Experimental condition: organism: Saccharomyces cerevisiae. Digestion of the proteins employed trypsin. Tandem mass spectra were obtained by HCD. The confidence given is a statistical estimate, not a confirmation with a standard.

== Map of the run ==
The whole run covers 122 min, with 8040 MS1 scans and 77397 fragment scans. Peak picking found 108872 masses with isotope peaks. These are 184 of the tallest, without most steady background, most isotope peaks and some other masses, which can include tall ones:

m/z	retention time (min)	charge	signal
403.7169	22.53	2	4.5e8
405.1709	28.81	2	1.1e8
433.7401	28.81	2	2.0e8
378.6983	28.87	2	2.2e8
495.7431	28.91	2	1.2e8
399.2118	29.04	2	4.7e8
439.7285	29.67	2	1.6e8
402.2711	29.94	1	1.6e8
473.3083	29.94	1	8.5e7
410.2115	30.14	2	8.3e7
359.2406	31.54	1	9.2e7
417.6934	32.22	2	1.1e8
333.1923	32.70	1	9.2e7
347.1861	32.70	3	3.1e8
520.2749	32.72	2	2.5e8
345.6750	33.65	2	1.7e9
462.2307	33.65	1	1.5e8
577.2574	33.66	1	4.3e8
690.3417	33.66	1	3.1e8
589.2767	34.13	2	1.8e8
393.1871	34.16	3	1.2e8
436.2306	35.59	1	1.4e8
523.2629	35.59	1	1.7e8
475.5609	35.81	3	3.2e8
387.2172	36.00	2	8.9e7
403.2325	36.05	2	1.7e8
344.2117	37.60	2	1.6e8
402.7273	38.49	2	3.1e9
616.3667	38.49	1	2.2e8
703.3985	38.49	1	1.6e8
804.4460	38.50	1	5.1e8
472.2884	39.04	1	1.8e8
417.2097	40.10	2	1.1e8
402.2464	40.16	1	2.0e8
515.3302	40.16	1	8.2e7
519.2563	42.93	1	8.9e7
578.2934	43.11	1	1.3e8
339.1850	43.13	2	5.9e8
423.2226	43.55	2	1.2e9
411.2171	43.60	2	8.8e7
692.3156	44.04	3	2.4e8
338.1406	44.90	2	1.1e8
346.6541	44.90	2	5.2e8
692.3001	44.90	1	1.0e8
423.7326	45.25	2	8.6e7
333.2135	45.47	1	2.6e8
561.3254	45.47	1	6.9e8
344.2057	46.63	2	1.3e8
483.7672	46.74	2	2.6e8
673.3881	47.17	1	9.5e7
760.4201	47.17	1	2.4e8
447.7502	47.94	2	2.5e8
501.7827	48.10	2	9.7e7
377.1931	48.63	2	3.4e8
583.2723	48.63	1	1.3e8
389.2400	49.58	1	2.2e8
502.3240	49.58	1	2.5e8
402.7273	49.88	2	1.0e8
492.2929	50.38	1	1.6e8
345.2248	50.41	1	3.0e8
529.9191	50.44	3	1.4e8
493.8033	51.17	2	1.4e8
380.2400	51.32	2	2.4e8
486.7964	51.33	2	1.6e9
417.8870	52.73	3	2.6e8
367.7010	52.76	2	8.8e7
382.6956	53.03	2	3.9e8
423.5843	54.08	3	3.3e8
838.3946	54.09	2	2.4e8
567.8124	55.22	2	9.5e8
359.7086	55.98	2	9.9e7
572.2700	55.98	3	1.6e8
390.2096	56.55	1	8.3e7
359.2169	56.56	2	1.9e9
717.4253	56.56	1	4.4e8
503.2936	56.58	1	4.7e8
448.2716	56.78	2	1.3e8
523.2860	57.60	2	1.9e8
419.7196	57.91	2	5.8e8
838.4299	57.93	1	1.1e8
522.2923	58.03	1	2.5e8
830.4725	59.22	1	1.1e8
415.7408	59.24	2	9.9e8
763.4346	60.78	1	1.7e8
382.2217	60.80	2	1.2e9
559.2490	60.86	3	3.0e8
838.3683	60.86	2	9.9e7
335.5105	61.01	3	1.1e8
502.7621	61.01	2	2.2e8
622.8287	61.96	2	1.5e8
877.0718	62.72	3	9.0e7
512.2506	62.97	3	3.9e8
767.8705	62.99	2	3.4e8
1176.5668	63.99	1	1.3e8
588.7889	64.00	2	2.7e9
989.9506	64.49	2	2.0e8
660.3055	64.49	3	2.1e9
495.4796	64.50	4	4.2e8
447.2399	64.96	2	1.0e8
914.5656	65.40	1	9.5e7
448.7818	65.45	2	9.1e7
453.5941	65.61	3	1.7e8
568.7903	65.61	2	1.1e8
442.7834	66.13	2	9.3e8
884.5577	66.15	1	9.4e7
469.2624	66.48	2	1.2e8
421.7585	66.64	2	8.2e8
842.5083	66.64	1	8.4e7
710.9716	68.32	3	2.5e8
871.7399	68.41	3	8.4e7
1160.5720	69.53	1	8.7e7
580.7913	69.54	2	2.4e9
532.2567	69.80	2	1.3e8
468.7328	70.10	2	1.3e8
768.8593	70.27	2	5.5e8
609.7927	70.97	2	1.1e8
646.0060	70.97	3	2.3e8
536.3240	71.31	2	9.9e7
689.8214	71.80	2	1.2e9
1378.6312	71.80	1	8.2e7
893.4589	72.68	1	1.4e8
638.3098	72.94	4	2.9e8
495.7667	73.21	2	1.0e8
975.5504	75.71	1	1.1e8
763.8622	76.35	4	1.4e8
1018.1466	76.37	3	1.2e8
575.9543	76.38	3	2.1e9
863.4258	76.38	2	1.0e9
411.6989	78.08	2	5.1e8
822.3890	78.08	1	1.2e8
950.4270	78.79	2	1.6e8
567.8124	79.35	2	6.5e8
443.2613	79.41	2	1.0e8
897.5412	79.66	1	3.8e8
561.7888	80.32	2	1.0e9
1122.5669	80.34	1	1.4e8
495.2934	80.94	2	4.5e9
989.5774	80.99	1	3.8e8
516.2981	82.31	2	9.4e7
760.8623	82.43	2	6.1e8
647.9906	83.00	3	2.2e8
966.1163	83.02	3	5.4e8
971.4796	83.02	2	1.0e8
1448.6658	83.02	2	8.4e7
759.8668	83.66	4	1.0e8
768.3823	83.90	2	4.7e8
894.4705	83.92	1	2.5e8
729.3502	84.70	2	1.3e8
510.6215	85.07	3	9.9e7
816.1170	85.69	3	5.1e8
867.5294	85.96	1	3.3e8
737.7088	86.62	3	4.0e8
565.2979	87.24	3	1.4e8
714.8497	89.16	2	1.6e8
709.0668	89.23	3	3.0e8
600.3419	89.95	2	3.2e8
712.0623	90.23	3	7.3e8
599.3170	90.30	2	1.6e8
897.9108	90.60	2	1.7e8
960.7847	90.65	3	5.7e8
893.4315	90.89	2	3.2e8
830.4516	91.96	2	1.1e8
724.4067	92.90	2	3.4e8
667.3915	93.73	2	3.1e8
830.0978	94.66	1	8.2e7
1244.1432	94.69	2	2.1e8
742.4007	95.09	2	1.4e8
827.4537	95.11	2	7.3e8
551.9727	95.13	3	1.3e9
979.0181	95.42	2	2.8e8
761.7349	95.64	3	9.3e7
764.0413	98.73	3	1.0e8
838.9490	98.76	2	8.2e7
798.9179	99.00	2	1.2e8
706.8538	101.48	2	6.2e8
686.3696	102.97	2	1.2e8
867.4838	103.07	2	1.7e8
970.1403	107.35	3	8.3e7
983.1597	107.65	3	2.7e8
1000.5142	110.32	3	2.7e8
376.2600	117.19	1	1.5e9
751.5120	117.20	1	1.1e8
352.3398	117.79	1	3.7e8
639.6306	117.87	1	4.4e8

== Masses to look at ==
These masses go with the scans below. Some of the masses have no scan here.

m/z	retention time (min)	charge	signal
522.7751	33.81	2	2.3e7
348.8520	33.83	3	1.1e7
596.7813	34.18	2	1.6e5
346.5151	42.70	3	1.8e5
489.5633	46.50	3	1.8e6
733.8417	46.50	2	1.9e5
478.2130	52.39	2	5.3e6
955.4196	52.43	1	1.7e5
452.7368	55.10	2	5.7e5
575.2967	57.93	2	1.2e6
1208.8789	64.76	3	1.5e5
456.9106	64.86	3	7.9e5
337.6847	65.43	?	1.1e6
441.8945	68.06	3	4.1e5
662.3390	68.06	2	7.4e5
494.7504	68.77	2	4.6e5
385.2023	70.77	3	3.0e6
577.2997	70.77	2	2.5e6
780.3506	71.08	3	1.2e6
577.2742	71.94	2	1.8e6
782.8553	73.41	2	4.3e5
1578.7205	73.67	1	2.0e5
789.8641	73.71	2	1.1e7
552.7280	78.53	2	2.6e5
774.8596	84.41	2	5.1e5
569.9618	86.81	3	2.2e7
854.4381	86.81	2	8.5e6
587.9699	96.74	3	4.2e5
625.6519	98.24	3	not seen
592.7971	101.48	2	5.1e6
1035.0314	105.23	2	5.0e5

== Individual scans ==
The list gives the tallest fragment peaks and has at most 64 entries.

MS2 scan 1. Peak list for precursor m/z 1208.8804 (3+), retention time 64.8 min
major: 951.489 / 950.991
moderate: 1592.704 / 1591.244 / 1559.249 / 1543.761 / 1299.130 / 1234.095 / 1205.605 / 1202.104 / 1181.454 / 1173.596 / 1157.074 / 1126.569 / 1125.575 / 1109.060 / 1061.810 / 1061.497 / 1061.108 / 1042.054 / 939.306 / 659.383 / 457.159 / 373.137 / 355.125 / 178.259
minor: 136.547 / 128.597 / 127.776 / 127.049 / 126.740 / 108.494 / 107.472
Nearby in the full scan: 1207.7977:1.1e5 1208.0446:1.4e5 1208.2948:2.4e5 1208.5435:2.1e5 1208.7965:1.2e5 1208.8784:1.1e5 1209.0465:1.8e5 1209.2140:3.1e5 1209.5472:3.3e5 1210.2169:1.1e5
Identified fragments: 659.383: y7, 950.991: y19++, 1157.074: y23++, 1205.605: y24++, 1234.095: y25++, 1591.244: y31++, 373.137: b3, 355.125: b3-H2O, 457.159: internal-PDED, 951.489: y19++ iso1
Leading candidate: EDQAPDEDEEGPPPAM[+15.9949]PARPTATTETTDATAAAVR
Estimated probability: 60%

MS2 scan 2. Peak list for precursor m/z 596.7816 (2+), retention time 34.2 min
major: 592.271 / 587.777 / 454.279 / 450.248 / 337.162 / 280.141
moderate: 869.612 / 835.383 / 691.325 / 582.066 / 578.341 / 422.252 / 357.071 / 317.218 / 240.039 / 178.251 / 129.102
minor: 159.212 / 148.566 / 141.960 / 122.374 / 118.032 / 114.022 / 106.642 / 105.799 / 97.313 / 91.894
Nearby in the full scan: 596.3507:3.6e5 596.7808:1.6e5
Identified fragments: 592.271: y6, 691.325: y7, 835.383: y9, 337.162: y7-H2O++, 587.777: precursor-H2O++
Leading candidate: QTQGSVN[+0.9840]GSASR
Estimated probability: 55%

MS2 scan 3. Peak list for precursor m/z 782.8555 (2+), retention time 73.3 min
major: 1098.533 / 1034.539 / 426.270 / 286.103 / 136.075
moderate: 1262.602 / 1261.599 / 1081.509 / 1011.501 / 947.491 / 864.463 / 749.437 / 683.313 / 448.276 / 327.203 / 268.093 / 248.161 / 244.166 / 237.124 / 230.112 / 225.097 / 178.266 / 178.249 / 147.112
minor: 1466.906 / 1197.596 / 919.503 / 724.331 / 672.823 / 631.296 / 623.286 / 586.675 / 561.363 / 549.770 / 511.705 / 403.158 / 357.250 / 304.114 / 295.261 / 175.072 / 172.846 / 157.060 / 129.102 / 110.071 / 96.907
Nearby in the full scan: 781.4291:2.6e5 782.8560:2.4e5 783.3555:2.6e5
Identified fragments: 147.112: y1, 248.161: y2, 448.276: y4, 561.363: y5, 749.437: y7, 864.463: y8, 1011.501: y9, 1098.533: y10, 549.770: y10++, 1261.599: y11, 631.296: y11++, 304.114: b3, 129.102: y1-H2O, 1034.539: y10-CH4SO, 1081.509: y10-NH3, 1197.596: y11-CH4SO, 672.823: y12-H2O++, 286.103: b3-H2O, 175.072: a2, 136.075: imm(Y), 1262.602: y11 iso1
Leading candidate: DSTYSM[+15.9949]S[+27.9949]STLSLTK
Estimated probability: 85%

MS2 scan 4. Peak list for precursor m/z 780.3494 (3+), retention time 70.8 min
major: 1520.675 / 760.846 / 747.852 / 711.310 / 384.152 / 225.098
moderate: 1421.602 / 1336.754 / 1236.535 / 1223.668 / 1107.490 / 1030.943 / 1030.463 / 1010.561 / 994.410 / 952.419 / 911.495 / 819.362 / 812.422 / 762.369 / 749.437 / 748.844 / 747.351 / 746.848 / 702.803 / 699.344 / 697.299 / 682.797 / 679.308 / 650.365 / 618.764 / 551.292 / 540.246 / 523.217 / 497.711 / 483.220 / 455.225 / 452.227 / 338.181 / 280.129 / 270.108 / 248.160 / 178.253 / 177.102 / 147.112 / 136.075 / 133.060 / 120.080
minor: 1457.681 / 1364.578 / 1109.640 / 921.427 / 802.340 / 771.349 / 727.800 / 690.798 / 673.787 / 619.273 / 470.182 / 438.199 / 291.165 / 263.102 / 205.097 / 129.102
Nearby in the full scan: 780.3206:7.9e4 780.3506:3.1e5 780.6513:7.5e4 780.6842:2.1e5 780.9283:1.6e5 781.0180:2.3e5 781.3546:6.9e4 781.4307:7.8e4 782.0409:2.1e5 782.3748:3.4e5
Identified fragments: 133.060: y1, 280.129: y2, 819.362: y8, 994.410: b8, 497.711: b8++, 1107.490: b9, 1236.535: b10, 618.764: b10++, 1364.578: b11, 682.797: b11++, 1421.602: b12, 711.310: b12++, 1520.675: b13, 760.846: b13++, 952.419: b17++, 1030.463: b19++, 263.102: y2-NH3, 802.340: y8-NH3, 673.787: b11-H2O++, 702.803: b12-NH3++, 270.108: internal-PGD, 384.152: internal-PGDN, 483.220: internal-PGDNV, 120.080: imm(F)
Leading candidate: SVEM[+15.9949]HHEQLEQGVPGDNVGFN
Estimated probability: 90%

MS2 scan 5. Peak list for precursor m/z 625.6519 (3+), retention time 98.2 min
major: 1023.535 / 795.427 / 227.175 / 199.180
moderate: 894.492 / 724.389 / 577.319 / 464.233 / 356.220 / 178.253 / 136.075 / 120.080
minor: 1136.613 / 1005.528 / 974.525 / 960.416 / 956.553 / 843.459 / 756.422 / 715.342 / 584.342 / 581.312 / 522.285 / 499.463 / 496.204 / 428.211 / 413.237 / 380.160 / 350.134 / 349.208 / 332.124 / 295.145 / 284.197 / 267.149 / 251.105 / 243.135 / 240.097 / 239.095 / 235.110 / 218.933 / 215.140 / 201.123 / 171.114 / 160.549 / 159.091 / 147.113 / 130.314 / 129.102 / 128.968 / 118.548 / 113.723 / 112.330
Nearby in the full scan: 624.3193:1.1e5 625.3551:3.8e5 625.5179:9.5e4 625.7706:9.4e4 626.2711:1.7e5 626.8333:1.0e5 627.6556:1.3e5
Identified fragments: nothing assigned
Leading candidate: not identified

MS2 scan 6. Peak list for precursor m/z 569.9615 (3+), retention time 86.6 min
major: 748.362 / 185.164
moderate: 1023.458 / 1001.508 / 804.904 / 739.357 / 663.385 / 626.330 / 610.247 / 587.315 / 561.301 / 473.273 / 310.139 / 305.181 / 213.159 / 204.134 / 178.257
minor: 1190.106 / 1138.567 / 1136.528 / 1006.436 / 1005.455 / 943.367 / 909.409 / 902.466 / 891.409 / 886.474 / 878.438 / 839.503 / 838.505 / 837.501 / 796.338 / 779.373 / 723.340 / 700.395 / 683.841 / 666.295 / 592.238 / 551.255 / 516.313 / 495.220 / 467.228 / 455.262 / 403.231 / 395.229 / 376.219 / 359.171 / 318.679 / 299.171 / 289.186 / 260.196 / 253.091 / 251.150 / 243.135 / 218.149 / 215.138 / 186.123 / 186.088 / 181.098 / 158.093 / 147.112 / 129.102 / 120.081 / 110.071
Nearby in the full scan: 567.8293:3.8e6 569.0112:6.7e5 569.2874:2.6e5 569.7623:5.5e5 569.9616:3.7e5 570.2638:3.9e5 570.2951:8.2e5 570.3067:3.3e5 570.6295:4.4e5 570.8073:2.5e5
Identified fragments: 147.112: y1, 204.134: y2, 305.181: y3, 376.219: y4, 473.273: y5, 587.315: y6, 700.395: y7, 886.474: y8, 1001.508: y9, 1138.567: y10, 626.330: y11++, 683.841: y12++, 748.362: y13++, 804.904: y14++, 213.159: b2, 129.102: y1-H2O, 186.123: y2-H2O, 455.262: y5-H2O, 739.357: y13-H2O++, 185.164: a2, 215.138: internal-IE-CO, 243.135: internal-IE, 251.150: internal-LH, 253.091: internal-HD, 495.220: internal-EDLH, 110.071: imm(H)
Leading candidate: VIEDLHDWINPATGK
Estimated probability: 99%

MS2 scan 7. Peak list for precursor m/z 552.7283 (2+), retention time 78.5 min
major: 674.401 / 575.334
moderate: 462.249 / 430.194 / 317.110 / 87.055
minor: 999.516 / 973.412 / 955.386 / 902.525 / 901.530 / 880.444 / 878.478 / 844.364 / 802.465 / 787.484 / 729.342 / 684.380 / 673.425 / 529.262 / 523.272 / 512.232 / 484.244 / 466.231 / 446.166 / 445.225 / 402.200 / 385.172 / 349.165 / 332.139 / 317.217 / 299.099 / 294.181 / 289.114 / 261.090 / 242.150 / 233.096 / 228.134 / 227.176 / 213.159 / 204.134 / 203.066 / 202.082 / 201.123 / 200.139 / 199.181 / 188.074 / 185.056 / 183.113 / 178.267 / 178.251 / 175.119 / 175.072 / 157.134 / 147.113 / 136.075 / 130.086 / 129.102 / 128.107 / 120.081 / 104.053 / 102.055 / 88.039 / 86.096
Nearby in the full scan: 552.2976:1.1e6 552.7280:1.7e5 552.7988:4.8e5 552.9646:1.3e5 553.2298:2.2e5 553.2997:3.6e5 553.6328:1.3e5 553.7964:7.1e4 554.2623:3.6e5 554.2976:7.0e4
Identified fragments: 147.113: y1, 294.181: y2, 729.342: y5, 844.364: y6, 973.412: y7, 261.090: b2, 129.102: y1-H2O, 130.086: y1-NH3, 233.096: a2, 87.055: imm(N), 88.039: imm(D), 102.055: imm(E), 104.053: imm(M), 120.081: imm(F)
Leading candidate: MEDNC[+71.0371]FFK
Estimated probability: 90%

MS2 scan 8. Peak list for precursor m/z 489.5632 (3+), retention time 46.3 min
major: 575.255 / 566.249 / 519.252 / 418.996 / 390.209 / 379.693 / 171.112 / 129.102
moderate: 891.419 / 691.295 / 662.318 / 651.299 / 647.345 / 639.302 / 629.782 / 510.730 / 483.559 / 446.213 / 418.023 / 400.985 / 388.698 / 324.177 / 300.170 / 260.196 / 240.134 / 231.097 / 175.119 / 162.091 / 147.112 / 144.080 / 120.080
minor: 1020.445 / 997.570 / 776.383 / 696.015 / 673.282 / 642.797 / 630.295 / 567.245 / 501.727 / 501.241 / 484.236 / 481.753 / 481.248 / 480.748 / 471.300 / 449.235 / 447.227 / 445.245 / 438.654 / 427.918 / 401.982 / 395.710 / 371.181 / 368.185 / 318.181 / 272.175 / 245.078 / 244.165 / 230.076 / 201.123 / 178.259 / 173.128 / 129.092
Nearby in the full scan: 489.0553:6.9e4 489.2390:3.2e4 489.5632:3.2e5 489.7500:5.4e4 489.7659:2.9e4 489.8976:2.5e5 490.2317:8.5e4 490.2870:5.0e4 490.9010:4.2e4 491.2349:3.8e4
Identified fragments: 175.119: y1, 390.209: y3, 519.252: y4, 647.345: y5, 324.177: y5++, 776.383: y6, 388.698: y6++, 891.419: y7, 446.213: y7++, 1020.445: y8, 510.730: y8++, 575.255: y9++, 639.302: y10++, 318.181: b2, 447.227: b3, 691.295: b5, 501.241: y4-H2O, 379.693: y6-H2O++, 501.727: y8-H2O++, 566.249: y9-H2O++, 630.295: y10-H2O++, 300.170: b2-H2O, 673.282: b5-H2O, 162.091: a1, 483.559: precursor-H2O+++, 245.078: internal-ED, 120.080: imm(F)
Leading candidate: [+42.0106]-FKEEDEKESQR
Estimated probability: 85%

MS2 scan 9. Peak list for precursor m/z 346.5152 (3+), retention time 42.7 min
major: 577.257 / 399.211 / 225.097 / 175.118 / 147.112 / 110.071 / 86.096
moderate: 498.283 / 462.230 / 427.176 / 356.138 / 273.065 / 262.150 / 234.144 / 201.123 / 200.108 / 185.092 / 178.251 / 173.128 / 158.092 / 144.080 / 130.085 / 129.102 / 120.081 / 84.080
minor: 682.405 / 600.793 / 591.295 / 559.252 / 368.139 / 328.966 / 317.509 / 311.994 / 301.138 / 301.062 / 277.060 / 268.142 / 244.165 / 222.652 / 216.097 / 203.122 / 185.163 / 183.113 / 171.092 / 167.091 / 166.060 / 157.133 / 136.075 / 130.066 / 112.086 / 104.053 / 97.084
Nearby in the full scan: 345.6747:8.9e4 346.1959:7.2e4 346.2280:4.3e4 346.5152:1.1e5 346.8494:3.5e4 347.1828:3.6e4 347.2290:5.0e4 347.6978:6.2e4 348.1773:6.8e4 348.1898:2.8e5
Identified fragments: 175.118: y1, 262.150: y2, 399.211: y3, 200.108: y3++, 498.283: y4, 682.405: y6, 225.097: b2, 356.138: b3, 427.176: b4, 158.092: y1-NH3, 86.096: imm(L/I), 104.053: imm(M), 110.071: imm(H), 112.086: imm(R-NH3)
Leading candidate: SHMALVHSR
Estimated probability: 99%

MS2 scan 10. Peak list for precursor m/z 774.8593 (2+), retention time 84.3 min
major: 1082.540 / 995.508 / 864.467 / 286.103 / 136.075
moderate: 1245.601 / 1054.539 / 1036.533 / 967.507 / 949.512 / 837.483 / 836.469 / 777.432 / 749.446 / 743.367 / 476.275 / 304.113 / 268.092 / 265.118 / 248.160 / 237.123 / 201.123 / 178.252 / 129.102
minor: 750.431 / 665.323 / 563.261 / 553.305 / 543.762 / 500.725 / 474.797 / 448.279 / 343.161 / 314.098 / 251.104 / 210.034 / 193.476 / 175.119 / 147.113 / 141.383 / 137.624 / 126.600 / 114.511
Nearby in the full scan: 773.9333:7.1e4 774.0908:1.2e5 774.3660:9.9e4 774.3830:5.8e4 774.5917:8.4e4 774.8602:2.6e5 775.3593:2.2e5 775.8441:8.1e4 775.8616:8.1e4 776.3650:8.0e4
Identified fragments: 147.113: y1, 248.160: y2, 476.275: y4, 777.432: y7, 864.467: y8, 995.508: y9, 1082.540: y10, 1245.601: y11, 304.113: b3, 129.102: y1-H2O, 286.103: b3-H2O, 237.123: internal-TY-CO, 251.104: internal-YS, 265.118: internal-TY, 136.075: imm(Y)
Leading candidate: DSTYSMSSTLS[+27.9949]LTK
Estimated probability: 35%
Other contenders: DSTYSMSS[+27.9949]TLSLTK (20%); DSTYSMS[+27.9949]STLSLTK (15%); DSTYSMSST[+27.9949]LSLTK (10%)

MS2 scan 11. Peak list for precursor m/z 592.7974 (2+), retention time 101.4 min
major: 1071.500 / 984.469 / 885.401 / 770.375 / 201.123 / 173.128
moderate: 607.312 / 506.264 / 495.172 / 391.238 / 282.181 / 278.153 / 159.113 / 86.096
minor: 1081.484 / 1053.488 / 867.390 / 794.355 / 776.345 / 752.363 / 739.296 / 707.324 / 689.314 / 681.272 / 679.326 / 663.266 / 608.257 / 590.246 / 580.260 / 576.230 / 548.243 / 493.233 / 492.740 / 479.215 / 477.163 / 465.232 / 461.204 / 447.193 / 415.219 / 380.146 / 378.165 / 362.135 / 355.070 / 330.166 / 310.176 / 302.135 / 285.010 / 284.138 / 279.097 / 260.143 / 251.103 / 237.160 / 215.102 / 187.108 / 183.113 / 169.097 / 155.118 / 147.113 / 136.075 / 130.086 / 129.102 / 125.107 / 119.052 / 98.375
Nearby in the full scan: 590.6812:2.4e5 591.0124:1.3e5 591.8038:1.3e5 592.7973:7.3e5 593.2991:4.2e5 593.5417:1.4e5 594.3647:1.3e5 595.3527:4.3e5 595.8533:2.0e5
Identified fragments: 147.113: y1, 278.153: y2, 391.238: y3, 506.264: y4, 607.312: y5, 770.375: y6, 885.401: y7, 984.469: y8, 492.740: y8++, 1071.500: y9, 201.123: b2, 415.219: b4, 679.326: b6, 794.355: b7, 129.102: y1-H2O, 130.086: y1-NH3, 260.143: y2-H2O, 752.363: y6-H2O, 867.390: y7-H2O, 1053.488: y9-H2O, 183.113: b2-H2O, 282.181: b3-H2O, 776.345: b7-H2O, 173.128: a2, 159.113: internal-SV-CO, 169.097: internal-SV-H2O, 187.108: internal-SV, 215.102: internal-VD, 251.103: internal-DY-CO, 279.097: internal-DY, 302.135: internal-SVD, 330.166: internal-TDI, 362.135: internal-DYT-H2O, 378.165: internal-VDY, 380.146: internal-DYT, 461.204: internal-TDIM, 479.215: internal-VDYT, 493.233: internal-YTDI, 495.172: internal-DYTD, 86.096: imm(L/I), 136.075: imm(Y)
Leading candidate: LSVDYTDIMK
Estimated probability: 99%

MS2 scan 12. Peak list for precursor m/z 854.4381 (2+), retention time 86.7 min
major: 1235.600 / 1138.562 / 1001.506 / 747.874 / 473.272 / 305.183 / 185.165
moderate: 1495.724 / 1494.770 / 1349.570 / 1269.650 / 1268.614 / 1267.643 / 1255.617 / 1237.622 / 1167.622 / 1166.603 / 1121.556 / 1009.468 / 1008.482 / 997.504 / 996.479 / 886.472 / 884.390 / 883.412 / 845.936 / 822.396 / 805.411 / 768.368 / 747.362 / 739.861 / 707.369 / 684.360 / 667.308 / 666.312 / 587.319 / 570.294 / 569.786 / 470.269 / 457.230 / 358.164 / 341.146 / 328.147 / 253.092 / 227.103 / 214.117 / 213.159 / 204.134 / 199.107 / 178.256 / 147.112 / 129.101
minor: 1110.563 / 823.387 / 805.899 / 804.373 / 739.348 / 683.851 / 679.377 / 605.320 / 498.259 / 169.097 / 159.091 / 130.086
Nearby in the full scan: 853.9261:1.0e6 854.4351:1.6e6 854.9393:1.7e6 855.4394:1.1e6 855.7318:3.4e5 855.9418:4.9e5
Same neutral mass as scan 6, at another charge and at about the same time. Shared peaks include that scan's y2, y3, y5, y6, y8, y9, y10 and y12++.
Identified fragments: 147.112: y1, 204.134: y2, 305.183: y3, 473.272: y5, 587.319: y6, 886.472: y8, 1001.506: y9, 1138.562: y10, 569.786: y10++, 683.851: y12++, 1495.724: y13, 213.159: b2, 457.230: b4, 707.369: b6, 822.396: b7, 1008.482: b8, 1121.556: b9, 1235.600: b10, 129.101: y1-H2O, 130.086: y1-NH3, 570.294: y6-NH3, 739.348: y13-H2O++, 739.861: y13-NH3++, 804.373: b7-H2O, 185.165: a2, 679.377: a6, 845.936: precursor-NH3++, 169.097: internal-PA, 253.092: internal-HD, 159.091: imm(W)
Leading candidate: VIEDLHDWINPATGK
Estimated probability: 99%

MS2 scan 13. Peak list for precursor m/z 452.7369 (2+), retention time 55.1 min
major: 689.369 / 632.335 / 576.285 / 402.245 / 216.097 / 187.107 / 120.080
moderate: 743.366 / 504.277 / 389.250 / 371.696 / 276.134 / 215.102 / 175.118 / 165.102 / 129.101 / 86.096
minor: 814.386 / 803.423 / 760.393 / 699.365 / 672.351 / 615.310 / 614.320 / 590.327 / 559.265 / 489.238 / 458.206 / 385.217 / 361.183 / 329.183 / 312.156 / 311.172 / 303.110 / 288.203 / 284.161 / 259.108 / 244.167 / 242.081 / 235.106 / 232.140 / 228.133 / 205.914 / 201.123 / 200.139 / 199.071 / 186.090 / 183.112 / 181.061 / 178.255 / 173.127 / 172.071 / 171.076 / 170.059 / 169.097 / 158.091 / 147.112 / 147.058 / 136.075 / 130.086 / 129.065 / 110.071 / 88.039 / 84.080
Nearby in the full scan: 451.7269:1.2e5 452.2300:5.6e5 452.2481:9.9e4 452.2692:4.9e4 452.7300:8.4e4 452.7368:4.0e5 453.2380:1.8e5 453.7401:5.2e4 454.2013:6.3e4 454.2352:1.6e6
Identified fragments: 175.118: y1, 402.245: y4, 576.285: y5, 689.369: y6, 803.423: y7, 216.097: b2, 329.183: b3, 158.091: y1-NH3, 385.217: y4-NH3, 559.265: y5-NH3, 672.351: y6-NH3, 199.071: b2-NH3, 311.172: b3-H2O, 312.156: b3-NH3, 228.133: internal-GAV, 303.110: internal-C[+71.0371]GA, 86.096: imm(L/I)
Leading candidate: TNLC[+71.0371]GAVR
Estimated probability: 90%

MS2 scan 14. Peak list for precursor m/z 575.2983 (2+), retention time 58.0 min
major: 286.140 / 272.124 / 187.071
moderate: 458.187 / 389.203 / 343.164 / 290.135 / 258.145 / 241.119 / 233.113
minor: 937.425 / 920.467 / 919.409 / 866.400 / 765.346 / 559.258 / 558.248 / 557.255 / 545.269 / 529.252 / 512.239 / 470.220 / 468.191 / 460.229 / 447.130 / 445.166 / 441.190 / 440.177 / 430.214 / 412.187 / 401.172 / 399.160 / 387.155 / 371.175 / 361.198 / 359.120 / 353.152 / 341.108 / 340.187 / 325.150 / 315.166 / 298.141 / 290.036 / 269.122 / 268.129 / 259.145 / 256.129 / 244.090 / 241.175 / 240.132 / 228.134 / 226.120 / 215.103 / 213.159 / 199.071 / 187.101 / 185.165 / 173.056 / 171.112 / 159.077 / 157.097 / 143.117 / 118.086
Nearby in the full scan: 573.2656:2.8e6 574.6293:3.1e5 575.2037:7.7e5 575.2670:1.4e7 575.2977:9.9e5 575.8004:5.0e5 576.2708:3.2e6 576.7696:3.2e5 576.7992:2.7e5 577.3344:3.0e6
Identified fragments: 545.269: y5, 765.346: y7, 866.400: y8, 937.425: y9, 213.159: b2, 919.409: y9-H2O, 185.165: a2
Leading candidate: VIATGYN[+0.9840]GTPR
Estimated probability: 25%

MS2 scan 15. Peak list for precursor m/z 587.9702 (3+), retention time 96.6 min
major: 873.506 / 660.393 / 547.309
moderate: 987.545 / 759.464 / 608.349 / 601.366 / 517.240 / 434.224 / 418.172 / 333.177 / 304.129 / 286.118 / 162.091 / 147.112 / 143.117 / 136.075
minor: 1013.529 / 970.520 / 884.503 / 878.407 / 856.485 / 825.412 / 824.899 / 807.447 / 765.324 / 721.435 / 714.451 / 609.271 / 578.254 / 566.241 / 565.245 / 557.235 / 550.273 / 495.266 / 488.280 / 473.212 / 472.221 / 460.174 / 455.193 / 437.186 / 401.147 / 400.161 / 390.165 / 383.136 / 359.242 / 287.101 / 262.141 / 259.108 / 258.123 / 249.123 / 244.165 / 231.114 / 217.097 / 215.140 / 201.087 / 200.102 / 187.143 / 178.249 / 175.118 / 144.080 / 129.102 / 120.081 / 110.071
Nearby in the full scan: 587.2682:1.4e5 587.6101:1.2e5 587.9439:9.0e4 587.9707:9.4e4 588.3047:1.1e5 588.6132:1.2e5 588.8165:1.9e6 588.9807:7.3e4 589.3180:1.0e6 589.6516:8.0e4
Identified fragments: 147.112: y1, 244.165: y2, 495.266: y4, 608.349: y5, 721.435: y6, 884.503: y7, 1013.529: y8, 824.899: y14++, 550.273: y14+++, 878.407: b8, 129.102: y1-H2O, 110.071: imm(H), 120.081: imm(F), 136.075: imm(Y)
Leading candidate: IPGGNFYEYLINHPK
Estimated probability: 90%

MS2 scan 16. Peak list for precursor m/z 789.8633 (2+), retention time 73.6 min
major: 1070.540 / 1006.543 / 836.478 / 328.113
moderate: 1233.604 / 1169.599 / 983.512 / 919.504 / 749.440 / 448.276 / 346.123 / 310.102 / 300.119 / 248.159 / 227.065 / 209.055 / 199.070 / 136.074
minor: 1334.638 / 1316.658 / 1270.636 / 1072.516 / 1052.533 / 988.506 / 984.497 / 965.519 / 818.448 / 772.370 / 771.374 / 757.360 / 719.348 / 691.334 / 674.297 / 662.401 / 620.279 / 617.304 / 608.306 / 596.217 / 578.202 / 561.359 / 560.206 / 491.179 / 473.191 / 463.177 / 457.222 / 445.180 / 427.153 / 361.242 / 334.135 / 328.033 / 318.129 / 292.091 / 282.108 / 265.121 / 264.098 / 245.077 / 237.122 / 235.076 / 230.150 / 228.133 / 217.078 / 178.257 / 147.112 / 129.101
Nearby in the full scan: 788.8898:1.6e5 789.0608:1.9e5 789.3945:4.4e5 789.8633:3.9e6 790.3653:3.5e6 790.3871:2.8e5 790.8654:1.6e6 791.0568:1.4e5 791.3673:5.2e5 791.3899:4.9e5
Relative to scan 3, this peptide measures about 14.02 Da heavier. Shared peaks include scan 3's y1, y2, y4, y5 and y7.
Identified fragments: 147.112: y1, 248.159: y2, 361.242: y3, 448.276: y4, 561.359: y5, 662.401: y6, 749.440: y7, 836.478: y8, 983.512: y9, 1070.540: y10, 1233.604: y11, 617.304: y11++, 1334.638: y12, 245.077: b2, 346.123: b3, 596.217: b5, 129.101: y1-H2O, 230.150: y2-H2O, 818.448: y8-H2O, 919.504: y9-CH4SO, 1006.543: y10-CH4SO, 1052.533: y10-H2O, 1169.599: y11-CH4SO, 608.306: y11-H2O++, 1316.658: y12-H2O, 227.065: b2-H2O, 328.113: b3-H2O, 491.179: b4-H2O, 578.202: b5-H2O, 217.078: a2, 318.129: a3, 235.076: internal-SM[+15.9949], 136.074: imm(Y)
Leading candidate: [+42.0106]-DSTYSM[+15.9949]SSTLSLTK
Estimated probability: 90%

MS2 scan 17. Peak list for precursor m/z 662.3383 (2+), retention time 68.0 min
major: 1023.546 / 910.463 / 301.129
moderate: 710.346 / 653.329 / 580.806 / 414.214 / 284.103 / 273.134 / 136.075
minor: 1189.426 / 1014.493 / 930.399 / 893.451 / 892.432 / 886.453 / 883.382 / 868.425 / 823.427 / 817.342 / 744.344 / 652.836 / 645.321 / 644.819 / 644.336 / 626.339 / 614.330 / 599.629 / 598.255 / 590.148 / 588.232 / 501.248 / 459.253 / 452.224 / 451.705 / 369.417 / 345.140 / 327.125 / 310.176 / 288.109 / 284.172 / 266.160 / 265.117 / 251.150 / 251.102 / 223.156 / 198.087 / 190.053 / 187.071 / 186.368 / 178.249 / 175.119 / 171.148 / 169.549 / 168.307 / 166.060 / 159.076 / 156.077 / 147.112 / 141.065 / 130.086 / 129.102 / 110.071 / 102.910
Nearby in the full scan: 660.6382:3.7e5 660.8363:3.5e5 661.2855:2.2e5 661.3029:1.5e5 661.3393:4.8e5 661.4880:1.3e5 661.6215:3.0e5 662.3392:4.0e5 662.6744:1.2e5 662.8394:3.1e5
Identified fragments: 147.112: y1, 310.176: y2, 653.329: y5, 710.346: y6, 823.427: y7, 910.463: y8, 1023.546: y9, 580.806: y10++, 301.129: b2, 414.214: b3, 501.248: b4, 614.330: b5, 1014.493: b9, 129.102: y1-H2O, 130.086: y1-NH3, 868.425: b8-H2O, 273.134: a2, 223.156: internal-HL-CO, 251.150: internal-HL, 110.071: imm(H), 136.075: imm(Y)
Leading candidate: YHLSLGSQQYK
Estimated probability: 99%

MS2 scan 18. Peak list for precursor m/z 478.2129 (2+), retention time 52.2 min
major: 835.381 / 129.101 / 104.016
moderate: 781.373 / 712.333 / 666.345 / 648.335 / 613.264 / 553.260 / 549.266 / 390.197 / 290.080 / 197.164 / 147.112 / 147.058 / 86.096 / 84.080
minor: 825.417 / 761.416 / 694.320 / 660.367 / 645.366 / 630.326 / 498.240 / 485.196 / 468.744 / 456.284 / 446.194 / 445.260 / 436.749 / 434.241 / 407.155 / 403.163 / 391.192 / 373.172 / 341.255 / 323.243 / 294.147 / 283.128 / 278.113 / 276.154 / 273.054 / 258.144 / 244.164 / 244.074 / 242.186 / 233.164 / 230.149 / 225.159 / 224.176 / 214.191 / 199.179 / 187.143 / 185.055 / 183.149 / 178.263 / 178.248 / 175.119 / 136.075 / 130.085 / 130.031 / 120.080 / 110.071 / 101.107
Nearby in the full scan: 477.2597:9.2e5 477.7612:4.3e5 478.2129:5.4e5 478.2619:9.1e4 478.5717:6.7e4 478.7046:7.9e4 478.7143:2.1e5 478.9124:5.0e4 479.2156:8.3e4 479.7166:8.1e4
Identified fragments: 147.112: y1, 276.154: y2, 390.197: y3, 553.260: y4, 666.345: y5, 781.373: y6, 391.192: y6++, 290.080: b2, 403.163: b3, 129.101: y1-H2O, 130.085: y1-NH3, 258.144: y2-H2O, 373.172: y3-NH3, 648.335: y5-H2O, 147.058: a1, 407.155: internal-YNE, 84.080: imm(K-NH3), 86.096: imm(L/I), 101.107: imm(K), 136.075: imm(Y)
Leading candidate: C[+71.0371]DIYNEK
Estimated probability: 90%
Likely also present: KIVDGFM[+15.9949]K (2+, m/z 477.26): 242.186: b2, 294.147: y2, 341.255: b3, 456.284: b4, 498.240: y4, 613.264: y5, 660.367: b6, 712.333: y6, 825.417: y7

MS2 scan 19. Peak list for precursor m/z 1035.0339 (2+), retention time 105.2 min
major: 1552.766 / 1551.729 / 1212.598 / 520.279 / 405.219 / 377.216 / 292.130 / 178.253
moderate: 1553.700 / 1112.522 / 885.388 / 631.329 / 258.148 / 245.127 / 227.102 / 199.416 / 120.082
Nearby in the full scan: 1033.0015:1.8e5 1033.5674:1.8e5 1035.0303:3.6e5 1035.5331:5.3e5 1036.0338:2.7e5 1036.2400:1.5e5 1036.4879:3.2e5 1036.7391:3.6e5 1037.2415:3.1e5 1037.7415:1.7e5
Identified fragments: 520.279: y4, 1212.598: y10, 258.148: b3, 405.219: b4, 377.216: a4, 292.130: internal-SGF, 120.082: imm(F)
Leading candidate: LSGFLPEITQVNSYPFEK
Estimated probability: 60%

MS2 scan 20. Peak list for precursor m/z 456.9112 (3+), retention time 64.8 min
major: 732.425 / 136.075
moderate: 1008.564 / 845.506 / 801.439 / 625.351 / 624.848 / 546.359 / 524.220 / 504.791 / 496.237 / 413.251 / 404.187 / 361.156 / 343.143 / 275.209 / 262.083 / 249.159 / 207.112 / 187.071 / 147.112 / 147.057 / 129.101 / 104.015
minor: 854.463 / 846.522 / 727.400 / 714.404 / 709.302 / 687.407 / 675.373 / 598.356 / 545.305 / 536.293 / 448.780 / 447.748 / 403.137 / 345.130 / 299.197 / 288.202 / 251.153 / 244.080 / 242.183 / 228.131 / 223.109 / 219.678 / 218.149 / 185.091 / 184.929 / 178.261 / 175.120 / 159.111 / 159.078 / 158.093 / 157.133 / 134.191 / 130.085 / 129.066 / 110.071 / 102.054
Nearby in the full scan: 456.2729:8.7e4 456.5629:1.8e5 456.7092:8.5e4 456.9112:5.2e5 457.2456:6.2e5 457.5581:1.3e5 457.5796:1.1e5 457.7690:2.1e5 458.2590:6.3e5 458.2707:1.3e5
Identified fragments: 147.112: y1, 275.209: y2, 546.359: y5, 732.425: y7, 845.506: y8, 1008.564: y9, 504.791: y9++, 262.083: b2, 361.156: b3, 524.220: b4, 129.101: y1-H2O, 130.085: y1-NH3, 714.404: y7-H2O, 343.143: b3-H2O, 147.057: a1, 159.078: internal-GT, 187.071: internal-GE, 102.054: imm(E), 136.075: imm(Y)
Leading candidate: C[+71.0371]SVYIGEGTLKK
Estimated probability: 90%

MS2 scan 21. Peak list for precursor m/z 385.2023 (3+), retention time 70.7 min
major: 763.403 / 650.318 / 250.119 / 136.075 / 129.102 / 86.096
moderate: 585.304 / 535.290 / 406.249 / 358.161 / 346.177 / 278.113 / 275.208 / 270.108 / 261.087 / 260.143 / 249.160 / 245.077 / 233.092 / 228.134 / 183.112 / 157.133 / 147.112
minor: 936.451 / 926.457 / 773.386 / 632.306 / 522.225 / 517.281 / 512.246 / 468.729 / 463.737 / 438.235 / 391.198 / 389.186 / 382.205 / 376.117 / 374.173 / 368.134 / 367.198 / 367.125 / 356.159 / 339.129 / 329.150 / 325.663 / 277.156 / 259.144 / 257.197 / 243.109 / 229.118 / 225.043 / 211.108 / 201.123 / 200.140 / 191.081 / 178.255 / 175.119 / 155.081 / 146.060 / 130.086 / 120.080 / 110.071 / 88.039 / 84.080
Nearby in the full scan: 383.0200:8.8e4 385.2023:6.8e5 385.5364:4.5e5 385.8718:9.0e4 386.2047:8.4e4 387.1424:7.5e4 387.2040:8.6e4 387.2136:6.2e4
Identified fragments: 147.112: y1, 275.208: y2, 406.249: y3, 535.290: y4, 650.318: y5, 325.663: y5++, 763.403: y6, 382.205: y6++, 926.457: y7, 463.737: y7++, 228.134: b2, 391.198: b3, 129.102: y1-H2O, 130.086: y1-NH3, 257.197: y2-H2O, 517.281: y4-H2O, 259.144: y4-H2O++, 632.306: y5-H2O, 512.246: y8-NH3++, 211.108: b2-NH3, 374.173: b3-NH3, 200.140: a2, 201.123: internal-LD-CO, 229.118: internal-LD, 245.077: internal-DE, 249.160: internal-YL-CO, 250.119: internal-NY-CO, 260.143: internal-MK, 277.156: internal-YL, 278.113: internal-NY, 358.161: internal-LDE, 376.117: internal-DEM, 389.186: internal-EMK, 84.080: imm(K-NH3), 86.096: imm(L/I), 88.039: imm(D), 136.075: imm(Y)
Leading candidate: INYLDEMKK
Estimated probability: 99%

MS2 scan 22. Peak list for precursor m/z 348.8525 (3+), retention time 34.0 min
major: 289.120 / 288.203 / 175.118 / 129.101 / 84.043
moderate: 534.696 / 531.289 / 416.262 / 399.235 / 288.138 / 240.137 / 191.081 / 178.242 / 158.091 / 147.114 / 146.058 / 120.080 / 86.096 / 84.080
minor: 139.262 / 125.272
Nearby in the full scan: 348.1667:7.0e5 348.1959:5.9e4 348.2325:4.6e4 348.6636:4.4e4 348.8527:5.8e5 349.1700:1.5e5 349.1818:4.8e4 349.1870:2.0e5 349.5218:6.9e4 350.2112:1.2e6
Identified fragments: 175.118: y1, 288.203: y2, 416.262: y3, 531.289: y4, 158.091: y1-NH3, 399.235: y3-NH3, 240.137: b2-NH3, 120.080: b2-H2O++, 84.043: imm(E-H2O), 84.080: imm(K-NH3), 86.096: imm(L/I)
Leading candidate: KQEQDQIR
Estimated probability: 99%

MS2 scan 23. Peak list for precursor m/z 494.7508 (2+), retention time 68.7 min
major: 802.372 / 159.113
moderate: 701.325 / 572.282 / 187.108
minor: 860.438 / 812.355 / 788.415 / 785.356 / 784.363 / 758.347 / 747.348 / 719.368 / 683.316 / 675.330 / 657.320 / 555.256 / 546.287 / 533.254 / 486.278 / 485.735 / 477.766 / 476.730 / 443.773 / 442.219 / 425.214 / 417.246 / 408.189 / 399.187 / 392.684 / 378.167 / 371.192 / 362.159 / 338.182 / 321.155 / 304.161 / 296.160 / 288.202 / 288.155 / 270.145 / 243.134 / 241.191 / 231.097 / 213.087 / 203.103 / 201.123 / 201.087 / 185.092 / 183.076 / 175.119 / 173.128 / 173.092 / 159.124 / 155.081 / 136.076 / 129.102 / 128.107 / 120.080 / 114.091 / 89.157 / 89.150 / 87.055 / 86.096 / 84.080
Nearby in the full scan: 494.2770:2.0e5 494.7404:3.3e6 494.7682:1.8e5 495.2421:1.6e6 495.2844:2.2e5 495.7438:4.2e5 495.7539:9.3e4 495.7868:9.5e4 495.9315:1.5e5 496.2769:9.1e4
Identified fragments: 175.119: y1, 304.161: y2, 417.246: y3, 546.287: y4, 675.330: y5, 788.415: y6, 201.087: b2, 657.320: y5-H2O, 183.076: b2-H2O, 296.160: b3-H2O, 173.092: a2, 86.096: imm(L/I)
Leading candidate: EALEELER
Estimated probability: 90%

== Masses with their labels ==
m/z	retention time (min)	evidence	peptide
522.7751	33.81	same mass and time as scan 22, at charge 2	KQEQDQIR
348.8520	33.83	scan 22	KQEQDQIR
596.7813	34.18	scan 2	QTQGSVN[+0.9840]GSASR (uncertain)
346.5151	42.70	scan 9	SHMALVHSR
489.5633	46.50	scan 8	[+42.0106]-FKEEDEKESQR
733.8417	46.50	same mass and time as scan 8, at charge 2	[+42.0106]-FKEEDEKESQR
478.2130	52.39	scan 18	C[+71.0371]DIYNEK
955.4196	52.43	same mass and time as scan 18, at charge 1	C[+71.0371]DIYNEK
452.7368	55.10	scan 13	TNLC[+71.0371]GAVR
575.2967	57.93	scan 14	VIATGYN[+0.9840]GTPR (only a guess)
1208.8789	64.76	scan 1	EDQAPDEDEEGPPPAM[+15.9949]PARPTATTETTDATAAAVR (uncertain)
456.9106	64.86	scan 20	C[+71.0371]SVYIGEGTLKK
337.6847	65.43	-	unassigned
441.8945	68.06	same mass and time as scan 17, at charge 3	YHLSLGSQQYK
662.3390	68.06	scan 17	YHLSLGSQQYK
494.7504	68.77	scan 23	EALEELER
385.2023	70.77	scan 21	INYLDEMKK
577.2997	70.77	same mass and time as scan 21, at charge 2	INYLDEMKK
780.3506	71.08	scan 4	SVEM[+15.9949]HHEQLEQGVPGDNVGFN
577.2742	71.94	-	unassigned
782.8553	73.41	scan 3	DSTYSM[+15.9949]S[+27.9949]STLSLTK
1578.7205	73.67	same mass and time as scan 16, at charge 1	[+42.0106]-DSTYSM[+15.9949]SSTLSLTK
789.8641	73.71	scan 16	[+42.0106]-DSTYSM[+15.9949]SSTLSLTK
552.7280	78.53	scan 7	MEDNC[+71.0371]FFK
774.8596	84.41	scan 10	DSTYSMSSTLS[+27.9949]LTK (site uncertain)
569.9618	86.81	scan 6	VIEDLHDWINPATGK
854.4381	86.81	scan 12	VIEDLHDWINPATGK
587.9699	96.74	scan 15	IPGGNFYEYLINHPK
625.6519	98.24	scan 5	unassigned
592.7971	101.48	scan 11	LSVDYTDIMK
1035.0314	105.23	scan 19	LSGFLPEITQVNSYPFEK (uncertain)